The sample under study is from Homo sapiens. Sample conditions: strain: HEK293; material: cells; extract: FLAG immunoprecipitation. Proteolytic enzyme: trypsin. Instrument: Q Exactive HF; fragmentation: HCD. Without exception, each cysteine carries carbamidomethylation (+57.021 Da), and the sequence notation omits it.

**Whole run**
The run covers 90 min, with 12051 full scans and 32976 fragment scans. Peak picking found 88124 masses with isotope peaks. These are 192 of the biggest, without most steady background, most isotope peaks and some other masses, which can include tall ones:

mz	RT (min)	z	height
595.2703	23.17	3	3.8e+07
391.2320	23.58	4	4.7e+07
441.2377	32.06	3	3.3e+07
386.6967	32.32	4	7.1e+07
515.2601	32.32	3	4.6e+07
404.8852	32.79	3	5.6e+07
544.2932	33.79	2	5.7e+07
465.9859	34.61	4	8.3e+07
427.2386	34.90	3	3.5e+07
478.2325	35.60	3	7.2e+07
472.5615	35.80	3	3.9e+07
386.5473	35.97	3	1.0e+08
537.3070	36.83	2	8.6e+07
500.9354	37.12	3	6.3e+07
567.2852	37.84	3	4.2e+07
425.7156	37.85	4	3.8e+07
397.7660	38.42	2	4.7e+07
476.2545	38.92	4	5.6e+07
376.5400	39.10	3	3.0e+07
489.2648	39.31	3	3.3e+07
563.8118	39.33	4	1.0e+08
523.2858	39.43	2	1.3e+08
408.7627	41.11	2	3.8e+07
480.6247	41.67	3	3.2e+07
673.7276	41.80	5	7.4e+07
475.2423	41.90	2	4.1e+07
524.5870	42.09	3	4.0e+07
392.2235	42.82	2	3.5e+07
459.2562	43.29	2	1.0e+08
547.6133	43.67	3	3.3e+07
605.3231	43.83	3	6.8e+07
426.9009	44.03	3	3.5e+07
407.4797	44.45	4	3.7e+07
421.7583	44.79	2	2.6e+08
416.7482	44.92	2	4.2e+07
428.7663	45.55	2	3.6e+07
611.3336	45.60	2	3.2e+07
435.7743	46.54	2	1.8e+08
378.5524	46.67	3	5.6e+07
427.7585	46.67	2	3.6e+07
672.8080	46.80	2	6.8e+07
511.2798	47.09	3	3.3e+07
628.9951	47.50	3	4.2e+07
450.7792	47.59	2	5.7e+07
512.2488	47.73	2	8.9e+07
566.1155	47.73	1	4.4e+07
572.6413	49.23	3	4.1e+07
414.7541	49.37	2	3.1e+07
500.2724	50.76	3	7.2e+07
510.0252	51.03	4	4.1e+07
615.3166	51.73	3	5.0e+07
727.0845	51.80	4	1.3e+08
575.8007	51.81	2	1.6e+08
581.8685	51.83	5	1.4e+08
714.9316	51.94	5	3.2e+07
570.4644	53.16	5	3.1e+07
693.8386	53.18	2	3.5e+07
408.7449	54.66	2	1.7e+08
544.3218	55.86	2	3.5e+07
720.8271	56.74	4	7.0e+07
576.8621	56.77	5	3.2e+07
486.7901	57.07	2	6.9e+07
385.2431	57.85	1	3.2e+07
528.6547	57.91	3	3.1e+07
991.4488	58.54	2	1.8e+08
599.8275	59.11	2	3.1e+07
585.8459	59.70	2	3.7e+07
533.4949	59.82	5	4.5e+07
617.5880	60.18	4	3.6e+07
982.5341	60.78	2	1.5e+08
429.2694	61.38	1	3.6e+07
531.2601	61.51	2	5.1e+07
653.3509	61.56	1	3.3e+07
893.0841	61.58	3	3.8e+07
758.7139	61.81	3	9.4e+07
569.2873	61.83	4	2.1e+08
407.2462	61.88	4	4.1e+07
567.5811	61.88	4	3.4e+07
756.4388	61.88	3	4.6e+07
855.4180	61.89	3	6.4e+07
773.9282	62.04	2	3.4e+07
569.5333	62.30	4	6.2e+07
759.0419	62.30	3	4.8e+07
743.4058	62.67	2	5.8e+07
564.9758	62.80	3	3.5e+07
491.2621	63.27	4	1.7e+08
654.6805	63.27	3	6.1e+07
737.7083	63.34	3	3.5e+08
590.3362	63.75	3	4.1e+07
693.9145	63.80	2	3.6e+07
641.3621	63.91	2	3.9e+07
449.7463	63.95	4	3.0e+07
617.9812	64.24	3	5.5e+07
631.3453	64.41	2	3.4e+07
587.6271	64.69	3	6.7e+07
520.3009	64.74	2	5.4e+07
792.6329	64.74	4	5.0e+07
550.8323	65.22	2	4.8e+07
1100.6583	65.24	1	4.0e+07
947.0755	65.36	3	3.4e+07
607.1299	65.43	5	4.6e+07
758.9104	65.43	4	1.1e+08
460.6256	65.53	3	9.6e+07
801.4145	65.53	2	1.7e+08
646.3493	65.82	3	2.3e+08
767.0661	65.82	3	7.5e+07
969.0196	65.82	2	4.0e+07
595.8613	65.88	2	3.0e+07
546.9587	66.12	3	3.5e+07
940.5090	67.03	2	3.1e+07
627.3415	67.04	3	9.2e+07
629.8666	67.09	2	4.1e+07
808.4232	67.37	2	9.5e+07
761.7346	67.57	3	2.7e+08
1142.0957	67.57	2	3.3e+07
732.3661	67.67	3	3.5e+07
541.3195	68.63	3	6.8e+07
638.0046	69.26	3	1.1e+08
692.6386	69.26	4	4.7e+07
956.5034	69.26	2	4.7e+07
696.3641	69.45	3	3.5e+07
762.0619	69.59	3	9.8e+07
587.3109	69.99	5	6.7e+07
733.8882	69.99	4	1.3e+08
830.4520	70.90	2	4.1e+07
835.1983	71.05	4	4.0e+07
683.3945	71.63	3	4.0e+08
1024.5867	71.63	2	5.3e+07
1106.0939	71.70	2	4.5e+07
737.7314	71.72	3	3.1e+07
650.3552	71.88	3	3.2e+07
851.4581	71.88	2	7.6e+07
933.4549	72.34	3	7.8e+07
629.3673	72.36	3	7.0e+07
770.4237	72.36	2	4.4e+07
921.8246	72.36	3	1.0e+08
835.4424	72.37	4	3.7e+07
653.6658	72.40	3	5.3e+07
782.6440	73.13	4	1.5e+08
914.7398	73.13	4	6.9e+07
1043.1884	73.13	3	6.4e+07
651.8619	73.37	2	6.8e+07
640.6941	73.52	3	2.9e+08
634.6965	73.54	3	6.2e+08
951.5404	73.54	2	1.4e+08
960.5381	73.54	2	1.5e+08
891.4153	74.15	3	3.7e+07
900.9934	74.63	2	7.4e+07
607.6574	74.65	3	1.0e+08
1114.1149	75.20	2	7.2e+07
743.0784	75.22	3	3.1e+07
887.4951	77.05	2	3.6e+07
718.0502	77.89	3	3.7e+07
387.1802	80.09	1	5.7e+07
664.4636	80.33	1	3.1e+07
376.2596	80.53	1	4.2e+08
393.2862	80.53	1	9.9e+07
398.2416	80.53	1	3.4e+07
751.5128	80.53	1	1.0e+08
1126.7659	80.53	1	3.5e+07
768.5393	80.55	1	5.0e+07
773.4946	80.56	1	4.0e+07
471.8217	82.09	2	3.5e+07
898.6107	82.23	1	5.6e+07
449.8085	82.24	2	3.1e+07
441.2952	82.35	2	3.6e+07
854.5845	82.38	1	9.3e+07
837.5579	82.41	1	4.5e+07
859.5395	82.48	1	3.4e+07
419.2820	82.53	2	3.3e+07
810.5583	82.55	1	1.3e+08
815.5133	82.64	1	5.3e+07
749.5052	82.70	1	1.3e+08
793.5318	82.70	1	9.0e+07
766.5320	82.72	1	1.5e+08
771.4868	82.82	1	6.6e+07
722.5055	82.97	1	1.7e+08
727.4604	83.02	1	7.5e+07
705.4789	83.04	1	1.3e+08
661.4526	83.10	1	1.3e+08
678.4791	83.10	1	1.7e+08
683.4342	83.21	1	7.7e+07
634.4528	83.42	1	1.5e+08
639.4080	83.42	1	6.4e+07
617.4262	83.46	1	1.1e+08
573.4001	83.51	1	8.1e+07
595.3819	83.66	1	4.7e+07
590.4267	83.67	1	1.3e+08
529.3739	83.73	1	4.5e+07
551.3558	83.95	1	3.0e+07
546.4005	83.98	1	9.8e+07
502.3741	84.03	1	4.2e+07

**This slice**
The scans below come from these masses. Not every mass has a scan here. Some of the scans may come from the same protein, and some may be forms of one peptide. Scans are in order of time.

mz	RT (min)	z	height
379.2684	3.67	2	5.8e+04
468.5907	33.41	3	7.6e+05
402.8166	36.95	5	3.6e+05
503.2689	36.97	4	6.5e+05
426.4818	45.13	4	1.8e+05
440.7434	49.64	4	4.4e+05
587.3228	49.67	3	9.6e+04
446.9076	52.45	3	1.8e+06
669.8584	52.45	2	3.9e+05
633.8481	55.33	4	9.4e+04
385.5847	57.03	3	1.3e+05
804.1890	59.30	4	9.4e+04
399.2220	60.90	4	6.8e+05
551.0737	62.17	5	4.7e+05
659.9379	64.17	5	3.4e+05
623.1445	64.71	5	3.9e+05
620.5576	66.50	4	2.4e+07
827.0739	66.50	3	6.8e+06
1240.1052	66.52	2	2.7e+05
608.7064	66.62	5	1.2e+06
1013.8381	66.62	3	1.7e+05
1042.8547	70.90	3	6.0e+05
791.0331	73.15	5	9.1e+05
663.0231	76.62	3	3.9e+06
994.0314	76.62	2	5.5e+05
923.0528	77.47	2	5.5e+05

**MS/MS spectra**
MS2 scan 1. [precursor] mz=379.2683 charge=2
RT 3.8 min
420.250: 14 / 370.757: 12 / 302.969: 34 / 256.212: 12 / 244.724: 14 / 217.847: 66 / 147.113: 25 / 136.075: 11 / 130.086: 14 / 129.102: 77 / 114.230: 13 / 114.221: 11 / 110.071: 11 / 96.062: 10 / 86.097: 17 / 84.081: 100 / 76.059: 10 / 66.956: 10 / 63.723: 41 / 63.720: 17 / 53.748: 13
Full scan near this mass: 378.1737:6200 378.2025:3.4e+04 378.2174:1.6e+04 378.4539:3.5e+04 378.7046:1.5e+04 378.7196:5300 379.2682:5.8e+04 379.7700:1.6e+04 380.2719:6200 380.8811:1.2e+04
Best match: none found

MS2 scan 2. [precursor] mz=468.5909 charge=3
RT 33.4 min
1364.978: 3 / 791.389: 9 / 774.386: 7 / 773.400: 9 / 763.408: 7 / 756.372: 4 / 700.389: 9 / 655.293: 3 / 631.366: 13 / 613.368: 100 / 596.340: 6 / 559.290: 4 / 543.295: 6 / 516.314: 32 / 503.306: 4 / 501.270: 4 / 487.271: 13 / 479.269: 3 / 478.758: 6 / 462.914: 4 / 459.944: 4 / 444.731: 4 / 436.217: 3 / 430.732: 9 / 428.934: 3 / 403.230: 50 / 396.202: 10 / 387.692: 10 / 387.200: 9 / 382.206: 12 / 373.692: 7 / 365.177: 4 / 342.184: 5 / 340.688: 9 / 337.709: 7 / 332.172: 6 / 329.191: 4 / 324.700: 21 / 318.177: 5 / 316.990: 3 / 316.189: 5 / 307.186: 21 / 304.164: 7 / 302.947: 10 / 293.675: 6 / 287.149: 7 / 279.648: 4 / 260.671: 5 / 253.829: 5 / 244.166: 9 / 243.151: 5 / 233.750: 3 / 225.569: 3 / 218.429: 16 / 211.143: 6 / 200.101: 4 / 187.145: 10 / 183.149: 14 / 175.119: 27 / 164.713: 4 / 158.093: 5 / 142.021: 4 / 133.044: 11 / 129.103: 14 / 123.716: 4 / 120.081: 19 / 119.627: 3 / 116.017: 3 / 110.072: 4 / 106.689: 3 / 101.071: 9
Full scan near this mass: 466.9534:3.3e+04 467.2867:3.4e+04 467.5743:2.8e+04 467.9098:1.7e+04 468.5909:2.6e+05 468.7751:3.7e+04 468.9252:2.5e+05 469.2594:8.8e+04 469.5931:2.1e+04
Best match: FRKAQCPIVER - 99%
Source protein: Small ribosomal subunit protein uS7 (RPS5, P46782)
What each peak is: 101.071 Q immonium; 120.081 F immonium; 133.044 C(cam) immonium; 158.093 y(1)-NH3; 175.119 y(1); 183.149 int PI-CO; 200.101 int AQ; 211.143 int PI; 243.151 b(4)-H2O^2+; 287.149 b(2)-NH3; 304.164 y(2); 307.186 y(5)^2+; 316.189 b(5)^2+; 387.200 y(6)^2+; 387.692 b(6)-NH3^2+; 396.202 b(6)^2+; 403.230 y(3); 436.217 b(7)-NH3^2+; 444.731 b(7)^2+; 462.914 parent-NH3^3+; 501.270 b(8)^2+; 503.306 b(4); 516.314 y(4); 596.340 y(5)-NH3; 613.368 y(5); 631.366 b(5); 756.372 y(6)-NH3; 763.408 a(6); 773.400 y(6); 791.389 b(6)

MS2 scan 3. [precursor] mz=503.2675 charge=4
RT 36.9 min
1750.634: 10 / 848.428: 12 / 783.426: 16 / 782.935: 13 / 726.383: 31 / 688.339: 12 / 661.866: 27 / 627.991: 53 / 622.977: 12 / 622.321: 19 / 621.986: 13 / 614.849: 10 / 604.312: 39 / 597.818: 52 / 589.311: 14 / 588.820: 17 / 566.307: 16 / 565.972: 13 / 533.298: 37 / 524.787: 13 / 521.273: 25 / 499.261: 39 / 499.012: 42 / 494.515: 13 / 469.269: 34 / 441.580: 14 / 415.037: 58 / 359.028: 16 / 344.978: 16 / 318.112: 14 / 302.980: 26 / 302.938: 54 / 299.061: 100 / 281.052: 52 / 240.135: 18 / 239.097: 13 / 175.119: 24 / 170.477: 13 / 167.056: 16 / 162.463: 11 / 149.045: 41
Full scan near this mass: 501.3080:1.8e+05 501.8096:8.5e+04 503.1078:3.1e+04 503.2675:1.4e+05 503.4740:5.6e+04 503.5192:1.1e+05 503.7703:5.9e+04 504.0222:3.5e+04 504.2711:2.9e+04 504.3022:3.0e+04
Best match: KADMLEKEQVGHIRAER - 99%
Source protein: Serine/threonine-protein kinase 38 (STK38, Q15208)
What each peak is: 175.119 y(1); 318.112 int ADM; 441.580 y(11)^3+; 469.269 y(8)^2+; 499.012 parent-NH3^4+; 499.261 parent-NH3^4+ isotope; 524.787 y(9)-NH3^2+; 533.298 y(9)^2+; 565.972 y(14)^3+; 566.307 y(14)^3+ isotope; 588.820 y(10)-H2O^2+; 589.311 y(10)-NH3^2+; 597.818 y(10)^2+; 604.312 y(15)^3+; 627.991 y(16)^3+; 661.866 y(11)^2+; 688.339 b(6); 726.383 y(12)^2+; 782.935 y(13)^2+

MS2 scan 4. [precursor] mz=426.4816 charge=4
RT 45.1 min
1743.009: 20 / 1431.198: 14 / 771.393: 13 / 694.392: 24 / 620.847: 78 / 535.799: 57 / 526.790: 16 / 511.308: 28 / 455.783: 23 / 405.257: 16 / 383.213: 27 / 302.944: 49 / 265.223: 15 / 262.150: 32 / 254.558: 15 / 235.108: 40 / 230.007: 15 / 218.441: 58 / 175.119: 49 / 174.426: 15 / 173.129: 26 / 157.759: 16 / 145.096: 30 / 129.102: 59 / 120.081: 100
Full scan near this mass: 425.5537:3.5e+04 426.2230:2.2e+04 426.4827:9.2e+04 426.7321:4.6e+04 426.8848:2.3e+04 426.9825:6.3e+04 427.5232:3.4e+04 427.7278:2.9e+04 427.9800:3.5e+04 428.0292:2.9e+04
Best match: LSDFGLCTGLKKAHR - 99%
Source protein: Serine/threonine-protein kinase 38 (STK38, Q15208) (or a close relative)
What each peak is: 120.081 F immonium; 173.129 a(2); 175.119 y(1); 383.213 y(3); 405.257 y(7)^2+; 455.783 y(8)^2+; 511.308 y(4); 526.790 y(9)-H2O^2+; 535.799 y(9)^2+; 620.847 y(11)^2+; 694.392 y(12)^2+

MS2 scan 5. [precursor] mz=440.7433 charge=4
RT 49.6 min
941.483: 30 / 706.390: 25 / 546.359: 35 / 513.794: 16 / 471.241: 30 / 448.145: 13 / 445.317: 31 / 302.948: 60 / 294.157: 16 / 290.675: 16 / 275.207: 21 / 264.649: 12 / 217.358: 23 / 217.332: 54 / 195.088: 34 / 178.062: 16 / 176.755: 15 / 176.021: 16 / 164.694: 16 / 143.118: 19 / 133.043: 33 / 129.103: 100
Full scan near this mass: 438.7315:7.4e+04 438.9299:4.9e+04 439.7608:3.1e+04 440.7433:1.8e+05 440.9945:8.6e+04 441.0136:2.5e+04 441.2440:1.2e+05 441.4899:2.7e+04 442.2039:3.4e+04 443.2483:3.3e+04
Best match: GHVKLSDFGLCTGLKK - 90%
Source protein: Serine/threonine-protein kinase 38 (STK38, Q15208) (or a close relative)
What each peak is: 129.103 y(1)-H2O; 133.043 C(cam) immonium; 195.088 b(2); 275.207 y(2); 294.157 b(3); 445.317 y(4); 471.241 b(9)^2+; 546.359 y(5); 706.390 y(6); 941.483 b(9)

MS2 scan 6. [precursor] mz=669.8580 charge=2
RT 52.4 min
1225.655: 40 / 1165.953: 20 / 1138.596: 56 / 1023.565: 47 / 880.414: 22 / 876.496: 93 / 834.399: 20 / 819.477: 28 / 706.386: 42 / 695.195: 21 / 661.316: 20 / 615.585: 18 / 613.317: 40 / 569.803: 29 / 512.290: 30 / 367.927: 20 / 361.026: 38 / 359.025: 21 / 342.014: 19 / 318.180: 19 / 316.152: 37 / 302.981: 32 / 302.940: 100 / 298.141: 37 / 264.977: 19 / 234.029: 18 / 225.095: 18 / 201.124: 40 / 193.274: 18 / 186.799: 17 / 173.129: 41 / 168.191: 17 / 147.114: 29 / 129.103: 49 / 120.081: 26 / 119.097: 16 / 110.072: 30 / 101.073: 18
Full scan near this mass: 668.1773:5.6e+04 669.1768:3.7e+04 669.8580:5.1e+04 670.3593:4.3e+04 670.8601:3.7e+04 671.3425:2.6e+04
Best match: LSDFGLCTGLKK - 99%
Source protein: Serine/threonine-protein kinase 38 (STK38, Q15208) (or a close relative)
What each peak is: 120.081 F immonium; 129.103 y(1)-H2O; 147.114 y(1); 173.129 a(2); 201.124 b(2); 298.141 b(3)-H2O; 316.152 b(3); 318.180 int FGL; 512.290 y(9)^2+; 569.803 y(10)^2+; 613.317 y(11)^2+; 706.386 y(6); 819.477 y(7); 876.496 y(8); 1023.565 y(9); 1138.596 y(10)

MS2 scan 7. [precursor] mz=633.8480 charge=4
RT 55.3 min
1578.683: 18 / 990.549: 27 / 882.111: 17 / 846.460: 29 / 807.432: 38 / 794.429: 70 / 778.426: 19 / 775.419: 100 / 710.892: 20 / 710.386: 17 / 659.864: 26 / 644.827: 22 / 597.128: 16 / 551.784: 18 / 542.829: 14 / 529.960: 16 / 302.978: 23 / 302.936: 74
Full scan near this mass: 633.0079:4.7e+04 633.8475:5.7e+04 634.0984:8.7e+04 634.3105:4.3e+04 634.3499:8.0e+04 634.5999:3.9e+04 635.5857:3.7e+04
Best match: ISDSTLKTVPATSQLSKPGTTMLR - 90%
Source protein: YEATS domain-containing protein 2 (YEATS2, Q9ULM3)
What each peak is: 529.960 y(15)^3+; 659.864 y(12)^2+; 710.386 y(13)^2+; 710.892 y(13)^2+ isotope; 775.419 y(7); 794.429 y(15)^2+; 846.460 b(8); 990.549 y(9)

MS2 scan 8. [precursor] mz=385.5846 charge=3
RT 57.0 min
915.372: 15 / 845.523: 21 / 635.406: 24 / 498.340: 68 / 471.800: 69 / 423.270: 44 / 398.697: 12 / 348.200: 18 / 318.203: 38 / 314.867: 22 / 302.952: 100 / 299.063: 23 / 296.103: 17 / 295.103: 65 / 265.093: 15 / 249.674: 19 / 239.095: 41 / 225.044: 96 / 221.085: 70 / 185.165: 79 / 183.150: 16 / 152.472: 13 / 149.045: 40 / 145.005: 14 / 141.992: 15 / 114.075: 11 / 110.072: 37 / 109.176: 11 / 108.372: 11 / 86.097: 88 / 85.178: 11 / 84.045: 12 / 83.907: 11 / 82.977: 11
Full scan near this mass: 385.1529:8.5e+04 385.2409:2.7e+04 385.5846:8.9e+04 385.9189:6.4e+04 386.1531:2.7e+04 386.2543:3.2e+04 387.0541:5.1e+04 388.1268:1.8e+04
Best match: LVPPLHPLLR - 90%
Source protein: Isoform 3 of E3 SUMO-protein ligase ZNF451 (ZNF451, Q9Y4E5-4)
What each peak is: 86.097 L/I immonium; 110.072 H immonium; 185.165 a(2); 249.674 y(4)^2+; 314.867 y(8)^3+; 318.203 y(5)^2+; 423.270 y(7)^2+; 471.800 y(8)^2+; 498.340 y(4); 635.406 y(5); 845.523 y(7)

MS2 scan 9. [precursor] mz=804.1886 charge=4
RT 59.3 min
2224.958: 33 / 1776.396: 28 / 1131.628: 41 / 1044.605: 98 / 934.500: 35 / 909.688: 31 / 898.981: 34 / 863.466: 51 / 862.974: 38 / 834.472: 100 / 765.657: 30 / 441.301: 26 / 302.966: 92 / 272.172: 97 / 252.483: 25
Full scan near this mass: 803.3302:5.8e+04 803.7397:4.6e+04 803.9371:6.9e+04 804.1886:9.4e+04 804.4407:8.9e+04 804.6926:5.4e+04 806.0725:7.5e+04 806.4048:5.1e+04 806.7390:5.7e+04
Best match: VIIKQ[+0.9840]EPGEAPHVPATGAASQSPLPQYVTVK - 40% or VIIKQEPGEAPHVPATGAASQSPLPQYVTVK with an M+1 precursor - 15%
The extra dalton could be deamidation or an isotope peak.
Source protein: YEATS domain-containing protein 2 (YEATS2, Q9ULM3), if the peptide is right
What each peak is (best match): 834.472 y(7); 863.466 b(17)^2+; 898.981 b(18)^2+; 934.500 b(19)^2+; 1044.605 y(9); 1131.628 y(10)

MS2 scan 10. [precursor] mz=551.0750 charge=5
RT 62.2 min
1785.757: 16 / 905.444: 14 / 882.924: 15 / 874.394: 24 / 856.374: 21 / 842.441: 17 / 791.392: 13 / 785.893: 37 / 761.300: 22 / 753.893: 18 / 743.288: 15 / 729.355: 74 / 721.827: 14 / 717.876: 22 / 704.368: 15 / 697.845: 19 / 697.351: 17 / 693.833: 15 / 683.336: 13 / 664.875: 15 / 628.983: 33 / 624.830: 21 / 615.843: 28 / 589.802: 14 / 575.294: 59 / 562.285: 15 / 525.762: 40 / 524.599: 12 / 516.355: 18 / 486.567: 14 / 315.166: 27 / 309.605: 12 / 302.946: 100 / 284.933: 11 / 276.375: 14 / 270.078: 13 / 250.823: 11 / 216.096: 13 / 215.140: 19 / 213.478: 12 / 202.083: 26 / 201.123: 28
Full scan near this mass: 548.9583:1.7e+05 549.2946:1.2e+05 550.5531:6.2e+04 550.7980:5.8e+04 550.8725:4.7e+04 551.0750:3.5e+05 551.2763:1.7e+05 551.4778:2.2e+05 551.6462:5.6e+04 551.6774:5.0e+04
Best match: VTLENFYSNLIAQHEEREM[+15.9949]RQK - 90%
Source protein: Serine/threonine-protein kinase 38 (STK38, Q15208)
What each peak is: 201.123 b(2); 315.166 int SNL; 486.567 y(11)^3+; 628.983 y(15)^3+; 683.336 y(16)^3+; 693.833 y(10)^2+; 697.351 y(11)-CH4SO^2+; 704.368 b(6); 729.355 y(11)^2+; 753.893 y(12)-CH4SO^2+; 785.893 y(12)^2+; 842.441 y(13)^2+

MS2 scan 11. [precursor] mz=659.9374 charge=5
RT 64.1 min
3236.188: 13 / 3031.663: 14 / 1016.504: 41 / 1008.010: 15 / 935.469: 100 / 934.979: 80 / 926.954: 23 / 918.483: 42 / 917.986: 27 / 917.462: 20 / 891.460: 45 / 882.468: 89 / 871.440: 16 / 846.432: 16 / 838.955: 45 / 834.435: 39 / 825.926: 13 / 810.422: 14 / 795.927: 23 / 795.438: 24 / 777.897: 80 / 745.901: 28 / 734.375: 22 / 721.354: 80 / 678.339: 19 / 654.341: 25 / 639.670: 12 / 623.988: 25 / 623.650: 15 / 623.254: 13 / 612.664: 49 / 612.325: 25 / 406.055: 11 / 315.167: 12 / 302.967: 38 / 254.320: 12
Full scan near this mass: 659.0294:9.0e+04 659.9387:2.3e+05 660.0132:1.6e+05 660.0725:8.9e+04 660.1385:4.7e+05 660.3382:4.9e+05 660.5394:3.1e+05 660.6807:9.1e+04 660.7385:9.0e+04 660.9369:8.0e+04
Best match: VTMTKVTLENFYSNLIAQHEEREMRQK - 60%
Source protein: Serine/threonine-protein kinase 38 (STK38, Q15208), if the peptide is right
What each peak is: 315.167 int SNL; 623.650 y(15)^3+; 623.988 y(15)^3+ isotope; 721.354 y(11)^2+; 777.897 y(12)^2+; 825.926 y(13)-NH3^2+; 834.435 y(13)^2+; 871.440 b(15)^2+; 882.468 y(14)-H2O^2+; 891.460 y(14)^2+; 934.979 y(15)^2+; 1008.010 y(16)-NH3^2+; 1016.504 y(16)^2+

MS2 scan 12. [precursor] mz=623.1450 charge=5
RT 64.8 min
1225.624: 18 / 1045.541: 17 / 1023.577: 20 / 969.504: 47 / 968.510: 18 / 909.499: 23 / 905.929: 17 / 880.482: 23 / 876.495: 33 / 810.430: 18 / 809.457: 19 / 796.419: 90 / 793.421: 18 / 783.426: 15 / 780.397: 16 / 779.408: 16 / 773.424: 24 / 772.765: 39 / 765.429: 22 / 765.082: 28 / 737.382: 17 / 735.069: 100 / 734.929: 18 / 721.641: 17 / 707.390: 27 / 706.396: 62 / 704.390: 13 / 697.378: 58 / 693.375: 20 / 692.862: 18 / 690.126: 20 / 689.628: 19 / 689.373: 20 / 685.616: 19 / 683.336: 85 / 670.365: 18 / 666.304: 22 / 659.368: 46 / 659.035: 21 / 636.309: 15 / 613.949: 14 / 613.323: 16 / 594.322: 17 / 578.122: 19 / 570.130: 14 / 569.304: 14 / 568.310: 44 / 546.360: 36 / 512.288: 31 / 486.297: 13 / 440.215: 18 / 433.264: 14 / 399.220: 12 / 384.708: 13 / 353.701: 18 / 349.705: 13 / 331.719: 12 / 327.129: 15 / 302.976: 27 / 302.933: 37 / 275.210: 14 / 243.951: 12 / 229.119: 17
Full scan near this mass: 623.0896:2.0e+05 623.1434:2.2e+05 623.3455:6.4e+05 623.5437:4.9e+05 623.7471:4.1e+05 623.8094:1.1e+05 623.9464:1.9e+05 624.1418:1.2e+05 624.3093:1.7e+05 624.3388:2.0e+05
Against scan 5, this peptide measures about 1351.74 Da heavier. Recurring here: scan 5's y(2), y(5) and y(6).
Best match: DIKPDNLLLDSKGHVKLSDFGLCTGLKK - 99%
Source protein: Serine/threonine-protein kinase 38 (STK38, Q15208)
What each peak is: 229.119 b(2); 275.210 y(2); 327.129 int PDN; 353.701 y(6)^2+; 440.215 int PDNL; 512.288 y(9)^2+; 546.360 y(5); 568.310 y(15)^3+; 569.304 b(5); 613.323 y(11)^2+; 659.035 y(18)^3+; 659.368 y(18)^3+ isotope; 666.304 b(6)-NH3; 683.336 b(6); 689.373 y(6)-NH3; 697.378 y(19)^3+; 706.396 y(6); 735.069 y(20)^3+; 765.082 b(21)^3+; 772.765 y(21)^3+; 779.408 b(7)-NH3; 783.426 y(14)^2+; 796.419 b(7); 876.495 y(8); 880.482 y(16)^2+; 909.499 b(8); 1023.577 y(9); 1045.541 y(19)^2+; 1225.624 y(11)

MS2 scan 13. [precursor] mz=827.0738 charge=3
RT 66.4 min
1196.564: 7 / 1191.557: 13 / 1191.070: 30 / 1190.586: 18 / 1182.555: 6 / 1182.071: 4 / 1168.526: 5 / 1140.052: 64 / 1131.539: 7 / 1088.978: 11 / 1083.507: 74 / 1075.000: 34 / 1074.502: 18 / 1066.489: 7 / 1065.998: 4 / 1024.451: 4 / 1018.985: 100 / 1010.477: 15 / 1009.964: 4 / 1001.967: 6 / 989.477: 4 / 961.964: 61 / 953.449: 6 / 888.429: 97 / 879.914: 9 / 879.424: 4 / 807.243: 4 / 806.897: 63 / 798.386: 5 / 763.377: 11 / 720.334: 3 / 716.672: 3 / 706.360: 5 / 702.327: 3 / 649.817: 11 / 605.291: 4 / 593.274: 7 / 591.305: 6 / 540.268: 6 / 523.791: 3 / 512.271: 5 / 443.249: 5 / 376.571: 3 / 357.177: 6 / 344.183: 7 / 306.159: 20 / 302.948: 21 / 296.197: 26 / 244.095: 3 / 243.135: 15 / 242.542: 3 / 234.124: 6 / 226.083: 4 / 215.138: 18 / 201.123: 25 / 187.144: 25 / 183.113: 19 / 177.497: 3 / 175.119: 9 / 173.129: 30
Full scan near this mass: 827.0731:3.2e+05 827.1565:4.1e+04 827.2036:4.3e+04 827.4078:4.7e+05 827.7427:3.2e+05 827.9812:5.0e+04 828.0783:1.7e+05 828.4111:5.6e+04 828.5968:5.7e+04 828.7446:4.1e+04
Against scan 10, the neutral mass is about 272.14 Da lighter. The peaks in common include scan 10's b(2). Moved by the same mass, divided by the ion's charge: that scan's y(11)^2+ to 593.274 (y(9)^2+ here), y(12)^2+ to 649.817 (y(10)^2+ here), y(13)^2+ to 706.360 (y(11)^2+ here).
Best match: VTLENFYSNLIAQHEEREMR - 99%
Source protein: Serine/threonine-protein kinase 38 (STK38, Q15208)
What each peak is: 173.129 a(2); 175.119 y(1); 183.113 b(2)-H2O; 187.144 int TL-CO; 201.123 b(2); 215.138 int TL; 226.083 int EN-H2O; 243.135 int LE; 244.095 int EN; 296.197 b(3)-H2O; 306.159 y(2); 344.183 int TLE; 357.177 int LEN; 443.249 b(4); 540.268 b(5)-NH3; 591.305 y(4); 593.274 y(9)^2+; 649.817 y(10)^2+; 702.327 y(5)-H2O; 706.360 y(11)^2+; 763.377 y(12)^2+; 798.386 y(13)-NH3^2+; 806.897 y(13)^2+; 879.424 y(14)-H2O^2+; 879.914 y(14)-NH3^2+; 888.429 y(14)^2+; 953.449 y(15)-NH3^2+; 961.964 y(15)^2+; 1010.477 y(16)-NH3^2+; 1018.985 y(16)^2+; 1074.502 y(17)-H2O^2+; 1075.000 y(17)-NH3^2+; 1083.507 y(17)^2+; 1131.539 y(18)-NH3^2+; 1140.052 y(18)^2+; 1168.526 y(9)-NH3; 1182.071 y(19)-NH3^2+; 1190.586 y(19)^2+

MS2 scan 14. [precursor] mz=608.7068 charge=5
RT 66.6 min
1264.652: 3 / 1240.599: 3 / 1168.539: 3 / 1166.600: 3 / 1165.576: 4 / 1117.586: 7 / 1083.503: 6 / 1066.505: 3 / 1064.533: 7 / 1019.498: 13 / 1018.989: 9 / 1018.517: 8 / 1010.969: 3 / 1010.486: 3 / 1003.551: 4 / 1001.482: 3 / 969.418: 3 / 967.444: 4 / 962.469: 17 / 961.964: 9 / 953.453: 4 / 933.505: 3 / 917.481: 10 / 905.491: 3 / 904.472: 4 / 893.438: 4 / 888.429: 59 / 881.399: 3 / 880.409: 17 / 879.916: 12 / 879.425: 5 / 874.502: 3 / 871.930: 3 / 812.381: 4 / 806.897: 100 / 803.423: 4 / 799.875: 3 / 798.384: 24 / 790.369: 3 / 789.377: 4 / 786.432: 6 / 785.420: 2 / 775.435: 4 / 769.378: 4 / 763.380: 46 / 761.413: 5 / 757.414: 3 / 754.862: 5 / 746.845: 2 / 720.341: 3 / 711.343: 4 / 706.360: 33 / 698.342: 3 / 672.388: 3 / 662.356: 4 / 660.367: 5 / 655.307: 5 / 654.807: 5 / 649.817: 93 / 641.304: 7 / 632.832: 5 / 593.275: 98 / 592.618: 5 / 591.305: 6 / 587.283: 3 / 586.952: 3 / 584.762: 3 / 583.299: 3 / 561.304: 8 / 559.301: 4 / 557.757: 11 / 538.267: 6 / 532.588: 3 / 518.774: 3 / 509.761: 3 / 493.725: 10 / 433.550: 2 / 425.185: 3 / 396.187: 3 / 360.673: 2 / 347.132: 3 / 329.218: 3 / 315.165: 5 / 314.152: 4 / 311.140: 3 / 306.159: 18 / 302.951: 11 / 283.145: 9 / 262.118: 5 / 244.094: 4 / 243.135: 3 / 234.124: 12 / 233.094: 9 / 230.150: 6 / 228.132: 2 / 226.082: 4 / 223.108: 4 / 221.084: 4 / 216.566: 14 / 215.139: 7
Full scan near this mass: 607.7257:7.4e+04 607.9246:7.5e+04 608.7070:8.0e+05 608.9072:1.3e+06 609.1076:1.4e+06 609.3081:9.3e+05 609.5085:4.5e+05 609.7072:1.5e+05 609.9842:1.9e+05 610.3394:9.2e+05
Against scan 13, the neutral mass is about 560.30 Da heavier. Shared peaks include that scan's y(10)^2+, y(11)^2+, y(12)^2+, y(13)^2+, y(14)^2+, y(15)^2+, y(16)^2+ and y(17)^2+. Shifted by that mass: that scan's b(2) to 761.413 (b(7) here), b(4) to 1003.551 (b(9) here).
Best match: VTMTKVTLENFYSNLIAQHEEREMR - 99%
Source protein: Serine/threonine-protein kinase 38 (STK38, Q15208)
What each peak is: 215.139 int TL; 226.082 int EN-H2O; 228.132 int NL; 230.150 int TK; 233.094 int TM; 234.124 int NF-CO; 243.135 int LE; 244.094 int EN; 262.118 int NF; 283.145 int FY-CO; 306.159 y(2); 311.140 int FY; 314.152 b(3)-H2O; 315.165 int SNL; 329.218 int TKV; 360.673 y(5)^2+; 425.185 int NFY; 433.550 y(10)^3+; 493.725 y(7)^2+; 538.267 y(13)^3+; 557.757 y(8)^2+; 559.301 b(10)^2+; 561.304 b(5); 584.762 y(9)-NH3^2+; 591.305 y(4); 592.618 y(14)^3+; 593.275 y(9)^2+; 632.832 b(11)^2+; 641.304 y(10)-NH3^2+; 649.817 y(10)^2+; 660.367 b(6); 706.360 y(11)^2+; 720.341 y(5); 754.862 y(12)-NH3^2+; 761.413 b(7); 763.380 y(12)^2+; 798.384 y(13)-NH3^2+; 806.897 y(13)^2+; 874.502 b(8); 879.425 y(14)-H2O^2+; 879.916 y(14)-NH3^2+; 880.409 y(14)-NH3^2+ isotope; 888.429 y(14)^2+; 953.453 y(15)-NH3^2+; 961.964 y(15)^2+; 962.469 y(15)^2+ isotope; 969.418 y(7)-NH3; 1003.551 b(9); 1010.486 y(16)-NH3^2+; 1018.517 b(18)-H2O^2+; 1018.989 y(16)^2+; 1019.498 y(16)^2+ isotope; 1083.503 y(17)^2+; 1117.586 b(10); 1264.652 b(11)

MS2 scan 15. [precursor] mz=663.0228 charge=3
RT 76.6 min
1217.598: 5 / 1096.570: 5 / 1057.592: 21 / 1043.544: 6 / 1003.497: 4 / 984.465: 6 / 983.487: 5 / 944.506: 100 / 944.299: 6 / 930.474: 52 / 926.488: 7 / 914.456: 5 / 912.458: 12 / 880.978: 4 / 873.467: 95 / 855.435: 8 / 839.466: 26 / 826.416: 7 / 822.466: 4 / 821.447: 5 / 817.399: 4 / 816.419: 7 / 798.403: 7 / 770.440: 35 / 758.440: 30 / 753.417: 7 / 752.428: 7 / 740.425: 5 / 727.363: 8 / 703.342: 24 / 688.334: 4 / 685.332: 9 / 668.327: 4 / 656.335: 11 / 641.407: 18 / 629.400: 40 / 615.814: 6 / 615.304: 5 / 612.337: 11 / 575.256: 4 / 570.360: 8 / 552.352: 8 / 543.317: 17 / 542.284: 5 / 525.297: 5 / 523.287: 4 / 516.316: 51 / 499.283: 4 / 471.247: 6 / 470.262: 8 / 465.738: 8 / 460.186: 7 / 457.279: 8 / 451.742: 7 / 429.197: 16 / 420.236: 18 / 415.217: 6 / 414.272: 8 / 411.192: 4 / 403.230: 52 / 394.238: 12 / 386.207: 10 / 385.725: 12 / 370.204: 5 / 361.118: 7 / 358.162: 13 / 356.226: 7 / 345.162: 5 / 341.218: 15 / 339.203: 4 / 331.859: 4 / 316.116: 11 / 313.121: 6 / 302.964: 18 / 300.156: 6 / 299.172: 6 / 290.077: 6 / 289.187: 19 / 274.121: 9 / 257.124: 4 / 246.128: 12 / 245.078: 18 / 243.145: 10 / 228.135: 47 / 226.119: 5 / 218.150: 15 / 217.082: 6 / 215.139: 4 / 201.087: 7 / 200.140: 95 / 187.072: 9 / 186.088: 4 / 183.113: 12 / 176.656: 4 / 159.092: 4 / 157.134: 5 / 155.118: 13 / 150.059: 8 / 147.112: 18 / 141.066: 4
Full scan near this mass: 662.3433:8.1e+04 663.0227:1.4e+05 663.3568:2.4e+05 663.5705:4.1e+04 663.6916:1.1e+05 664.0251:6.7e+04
Best match: NIKTIAECLADELINAAK - 99%
Source protein: Small ribosomal subunit protein uS7 (RPS5, P46782)
What each peak is: 147.112 y(1); 186.088 int NA; 187.072 int AD; 200.140 a(2); 201.087 int AE; 215.139 int TI; 217.082 int DE-CO; 218.150 y(2); 228.135 b(2); 245.078 int DE; 246.128 int CL-CO; 257.124 int NAA; 274.121 int CL; 289.187 y(3); 299.172 int INA; 300.156 int LAD; 316.116 int ADE; 339.203 b(3)-NH3; 341.218 int LIN; 356.226 b(3); 358.162 int DEL; 361.118 int AEC; 385.725 b(7)^2+; 386.207 y(4)-NH3; 403.230 y(4); 414.272 int KTIA; 415.217 int TIAE; 429.197 int LADE; 457.279 b(4); 460.186 int CLAD; 465.738 b(8)^2+; 470.262 int ELIN; 471.247 int DELI; 499.283 y(5)-NH3; 516.316 y(5); 552.352 b(5)-H2O; 570.360 b(5); 629.400 y(6); 641.407 b(6); 727.363 b(13)-H2O^2+; 740.425 y(7)-H2O; 752.428 b(7)-H2O; 753.417 b(7)-NH3; 758.440 y(7); 770.440 b(7); 816.419 y(15)^2+; 873.467 y(8); 912.458 b(8)-H2O; 926.488 y(9)-H2O; 930.474 b(8); 944.506 y(9); 1043.544 b(9); 1057.592 y(10); 1096.570 b(10)-H2O

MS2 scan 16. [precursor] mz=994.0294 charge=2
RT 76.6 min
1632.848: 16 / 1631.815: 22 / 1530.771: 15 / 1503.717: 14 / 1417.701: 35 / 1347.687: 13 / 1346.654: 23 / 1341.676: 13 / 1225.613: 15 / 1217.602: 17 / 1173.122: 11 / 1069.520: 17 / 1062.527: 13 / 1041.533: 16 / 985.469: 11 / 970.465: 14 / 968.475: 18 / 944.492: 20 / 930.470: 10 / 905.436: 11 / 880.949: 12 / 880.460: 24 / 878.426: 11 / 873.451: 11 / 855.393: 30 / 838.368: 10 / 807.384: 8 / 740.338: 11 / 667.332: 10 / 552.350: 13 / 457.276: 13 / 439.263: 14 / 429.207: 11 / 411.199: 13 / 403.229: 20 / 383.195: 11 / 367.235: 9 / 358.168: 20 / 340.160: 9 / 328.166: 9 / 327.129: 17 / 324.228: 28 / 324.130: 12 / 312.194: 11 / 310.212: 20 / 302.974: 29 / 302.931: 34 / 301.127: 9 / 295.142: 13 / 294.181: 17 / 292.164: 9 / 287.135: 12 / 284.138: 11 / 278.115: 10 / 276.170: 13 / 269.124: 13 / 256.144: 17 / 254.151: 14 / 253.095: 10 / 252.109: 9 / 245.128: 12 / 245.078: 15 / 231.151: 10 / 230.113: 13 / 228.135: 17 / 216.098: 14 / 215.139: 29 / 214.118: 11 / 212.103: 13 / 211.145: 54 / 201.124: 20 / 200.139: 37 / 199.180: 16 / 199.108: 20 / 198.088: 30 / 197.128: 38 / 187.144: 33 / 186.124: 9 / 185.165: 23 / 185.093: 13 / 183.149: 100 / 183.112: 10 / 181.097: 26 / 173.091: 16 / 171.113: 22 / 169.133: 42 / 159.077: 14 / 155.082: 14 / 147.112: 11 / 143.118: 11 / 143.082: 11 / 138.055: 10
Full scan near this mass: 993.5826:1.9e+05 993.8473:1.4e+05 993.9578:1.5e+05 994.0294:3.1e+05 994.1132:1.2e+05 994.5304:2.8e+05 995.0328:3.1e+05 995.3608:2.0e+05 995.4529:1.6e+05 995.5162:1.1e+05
Same neutral mass as scan 15, in a different charge state and at about the same time. Shared peaks include that scan's b(2), b(4), b(8), y(1), y(4), y(8) and y(9).
Best match: NIKTIAECLADELINAAK - 99%
Source protein: Small ribosomal subunit protein uS7 (RPS5, P46782)
What each peak is: 147.112 y(1); 200.139 a(2); 201.124 y(2)-NH3; 228.135 b(2); 403.229 y(4); 439.263 b(4)-H2O; 457.276 b(4); 552.350 b(5)-H2O; 873.451 y(8); 880.460 y(16)^2+; 930.470 b(8); 944.492 y(9); 1217.602 y(11); 1346.654 y(12); 1417.701 y(13); 1530.771 y(14); 1631.815 y(15)

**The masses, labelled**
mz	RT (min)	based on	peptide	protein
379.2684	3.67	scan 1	not assigned	-
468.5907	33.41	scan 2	FRKAQCPIVER	RPS5
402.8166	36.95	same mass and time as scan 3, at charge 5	KADMLEKEQVGHIRAER	STK38
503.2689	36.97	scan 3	KADMLEKEQVGHIRAER	STK38
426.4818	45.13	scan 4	LSDFGLCTGLKKAHR	STK38 (or a close relative)
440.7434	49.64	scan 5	GHVKLSDFGLCTGLKK	STK38 (or a close relative)
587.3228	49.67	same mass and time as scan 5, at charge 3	GHVKLSDFGLCTGLKK	STK38 (or a close relative)
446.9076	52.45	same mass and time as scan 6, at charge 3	LSDFGLCTGLKK	STK38 (or a close relative)
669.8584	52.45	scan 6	LSDFGLCTGLKK	STK38 (or a close relative)
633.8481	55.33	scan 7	ISDSTLKTVPATSQLSKPGTTMLR	YEATS2
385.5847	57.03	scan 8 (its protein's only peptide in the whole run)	LVPPLHPLLR	ZNF451 (rests on one peptide)
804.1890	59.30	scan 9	VIIKQ[+0.9840]EPGEAPHVPATGAASQSPLPQYVTVK (only a guess)	YEATS2, if the peptide is right
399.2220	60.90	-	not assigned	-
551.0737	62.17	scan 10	VTLENFYSNLIAQHEEREM[+15.9949]RQK	STK38
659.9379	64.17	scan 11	VTMTKVTLENFYSNLIAQHEEREMRQK (uncertain)	STK38, if the peptide is right
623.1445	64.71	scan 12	DIKPDNLLLDSKGHVKLSDFGLCTGLKK	STK38
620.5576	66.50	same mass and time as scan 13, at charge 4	VTLENFYSNLIAQHEEREMR	STK38
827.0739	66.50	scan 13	VTLENFYSNLIAQHEEREMR	STK38
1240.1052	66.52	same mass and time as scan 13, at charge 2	VTLENFYSNLIAQHEEREMR	STK38
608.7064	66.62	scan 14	VTMTKVTLENFYSNLIAQHEEREMR	STK38
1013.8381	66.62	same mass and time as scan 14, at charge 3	VTMTKVTLENFYSNLIAQHEEREMR	STK38
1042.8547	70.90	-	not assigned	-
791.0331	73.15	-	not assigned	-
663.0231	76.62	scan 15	NIKTIAECLADELINAAK	RPS5
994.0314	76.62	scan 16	NIKTIAECLADELINAAK	RPS5
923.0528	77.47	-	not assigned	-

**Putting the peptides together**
- Scans 2, 15 and 16: 2 peptides of Small ribosomal subunit protein uS7 (RPS5, P46782). These scans cover residues 61-71 and 165-182 of its 204 residues.
- Scans 3, 4, 5, 6, 10, 12, 13 and 14: 8 peptides of Serine/threonine-protein kinase 38 (STK38, Q15208). These scans cover residues 20-46, 122-138 and 212-242 of its 465 residues. 3 of the peptides could also come from a close relative. Scan 11 may belong here too.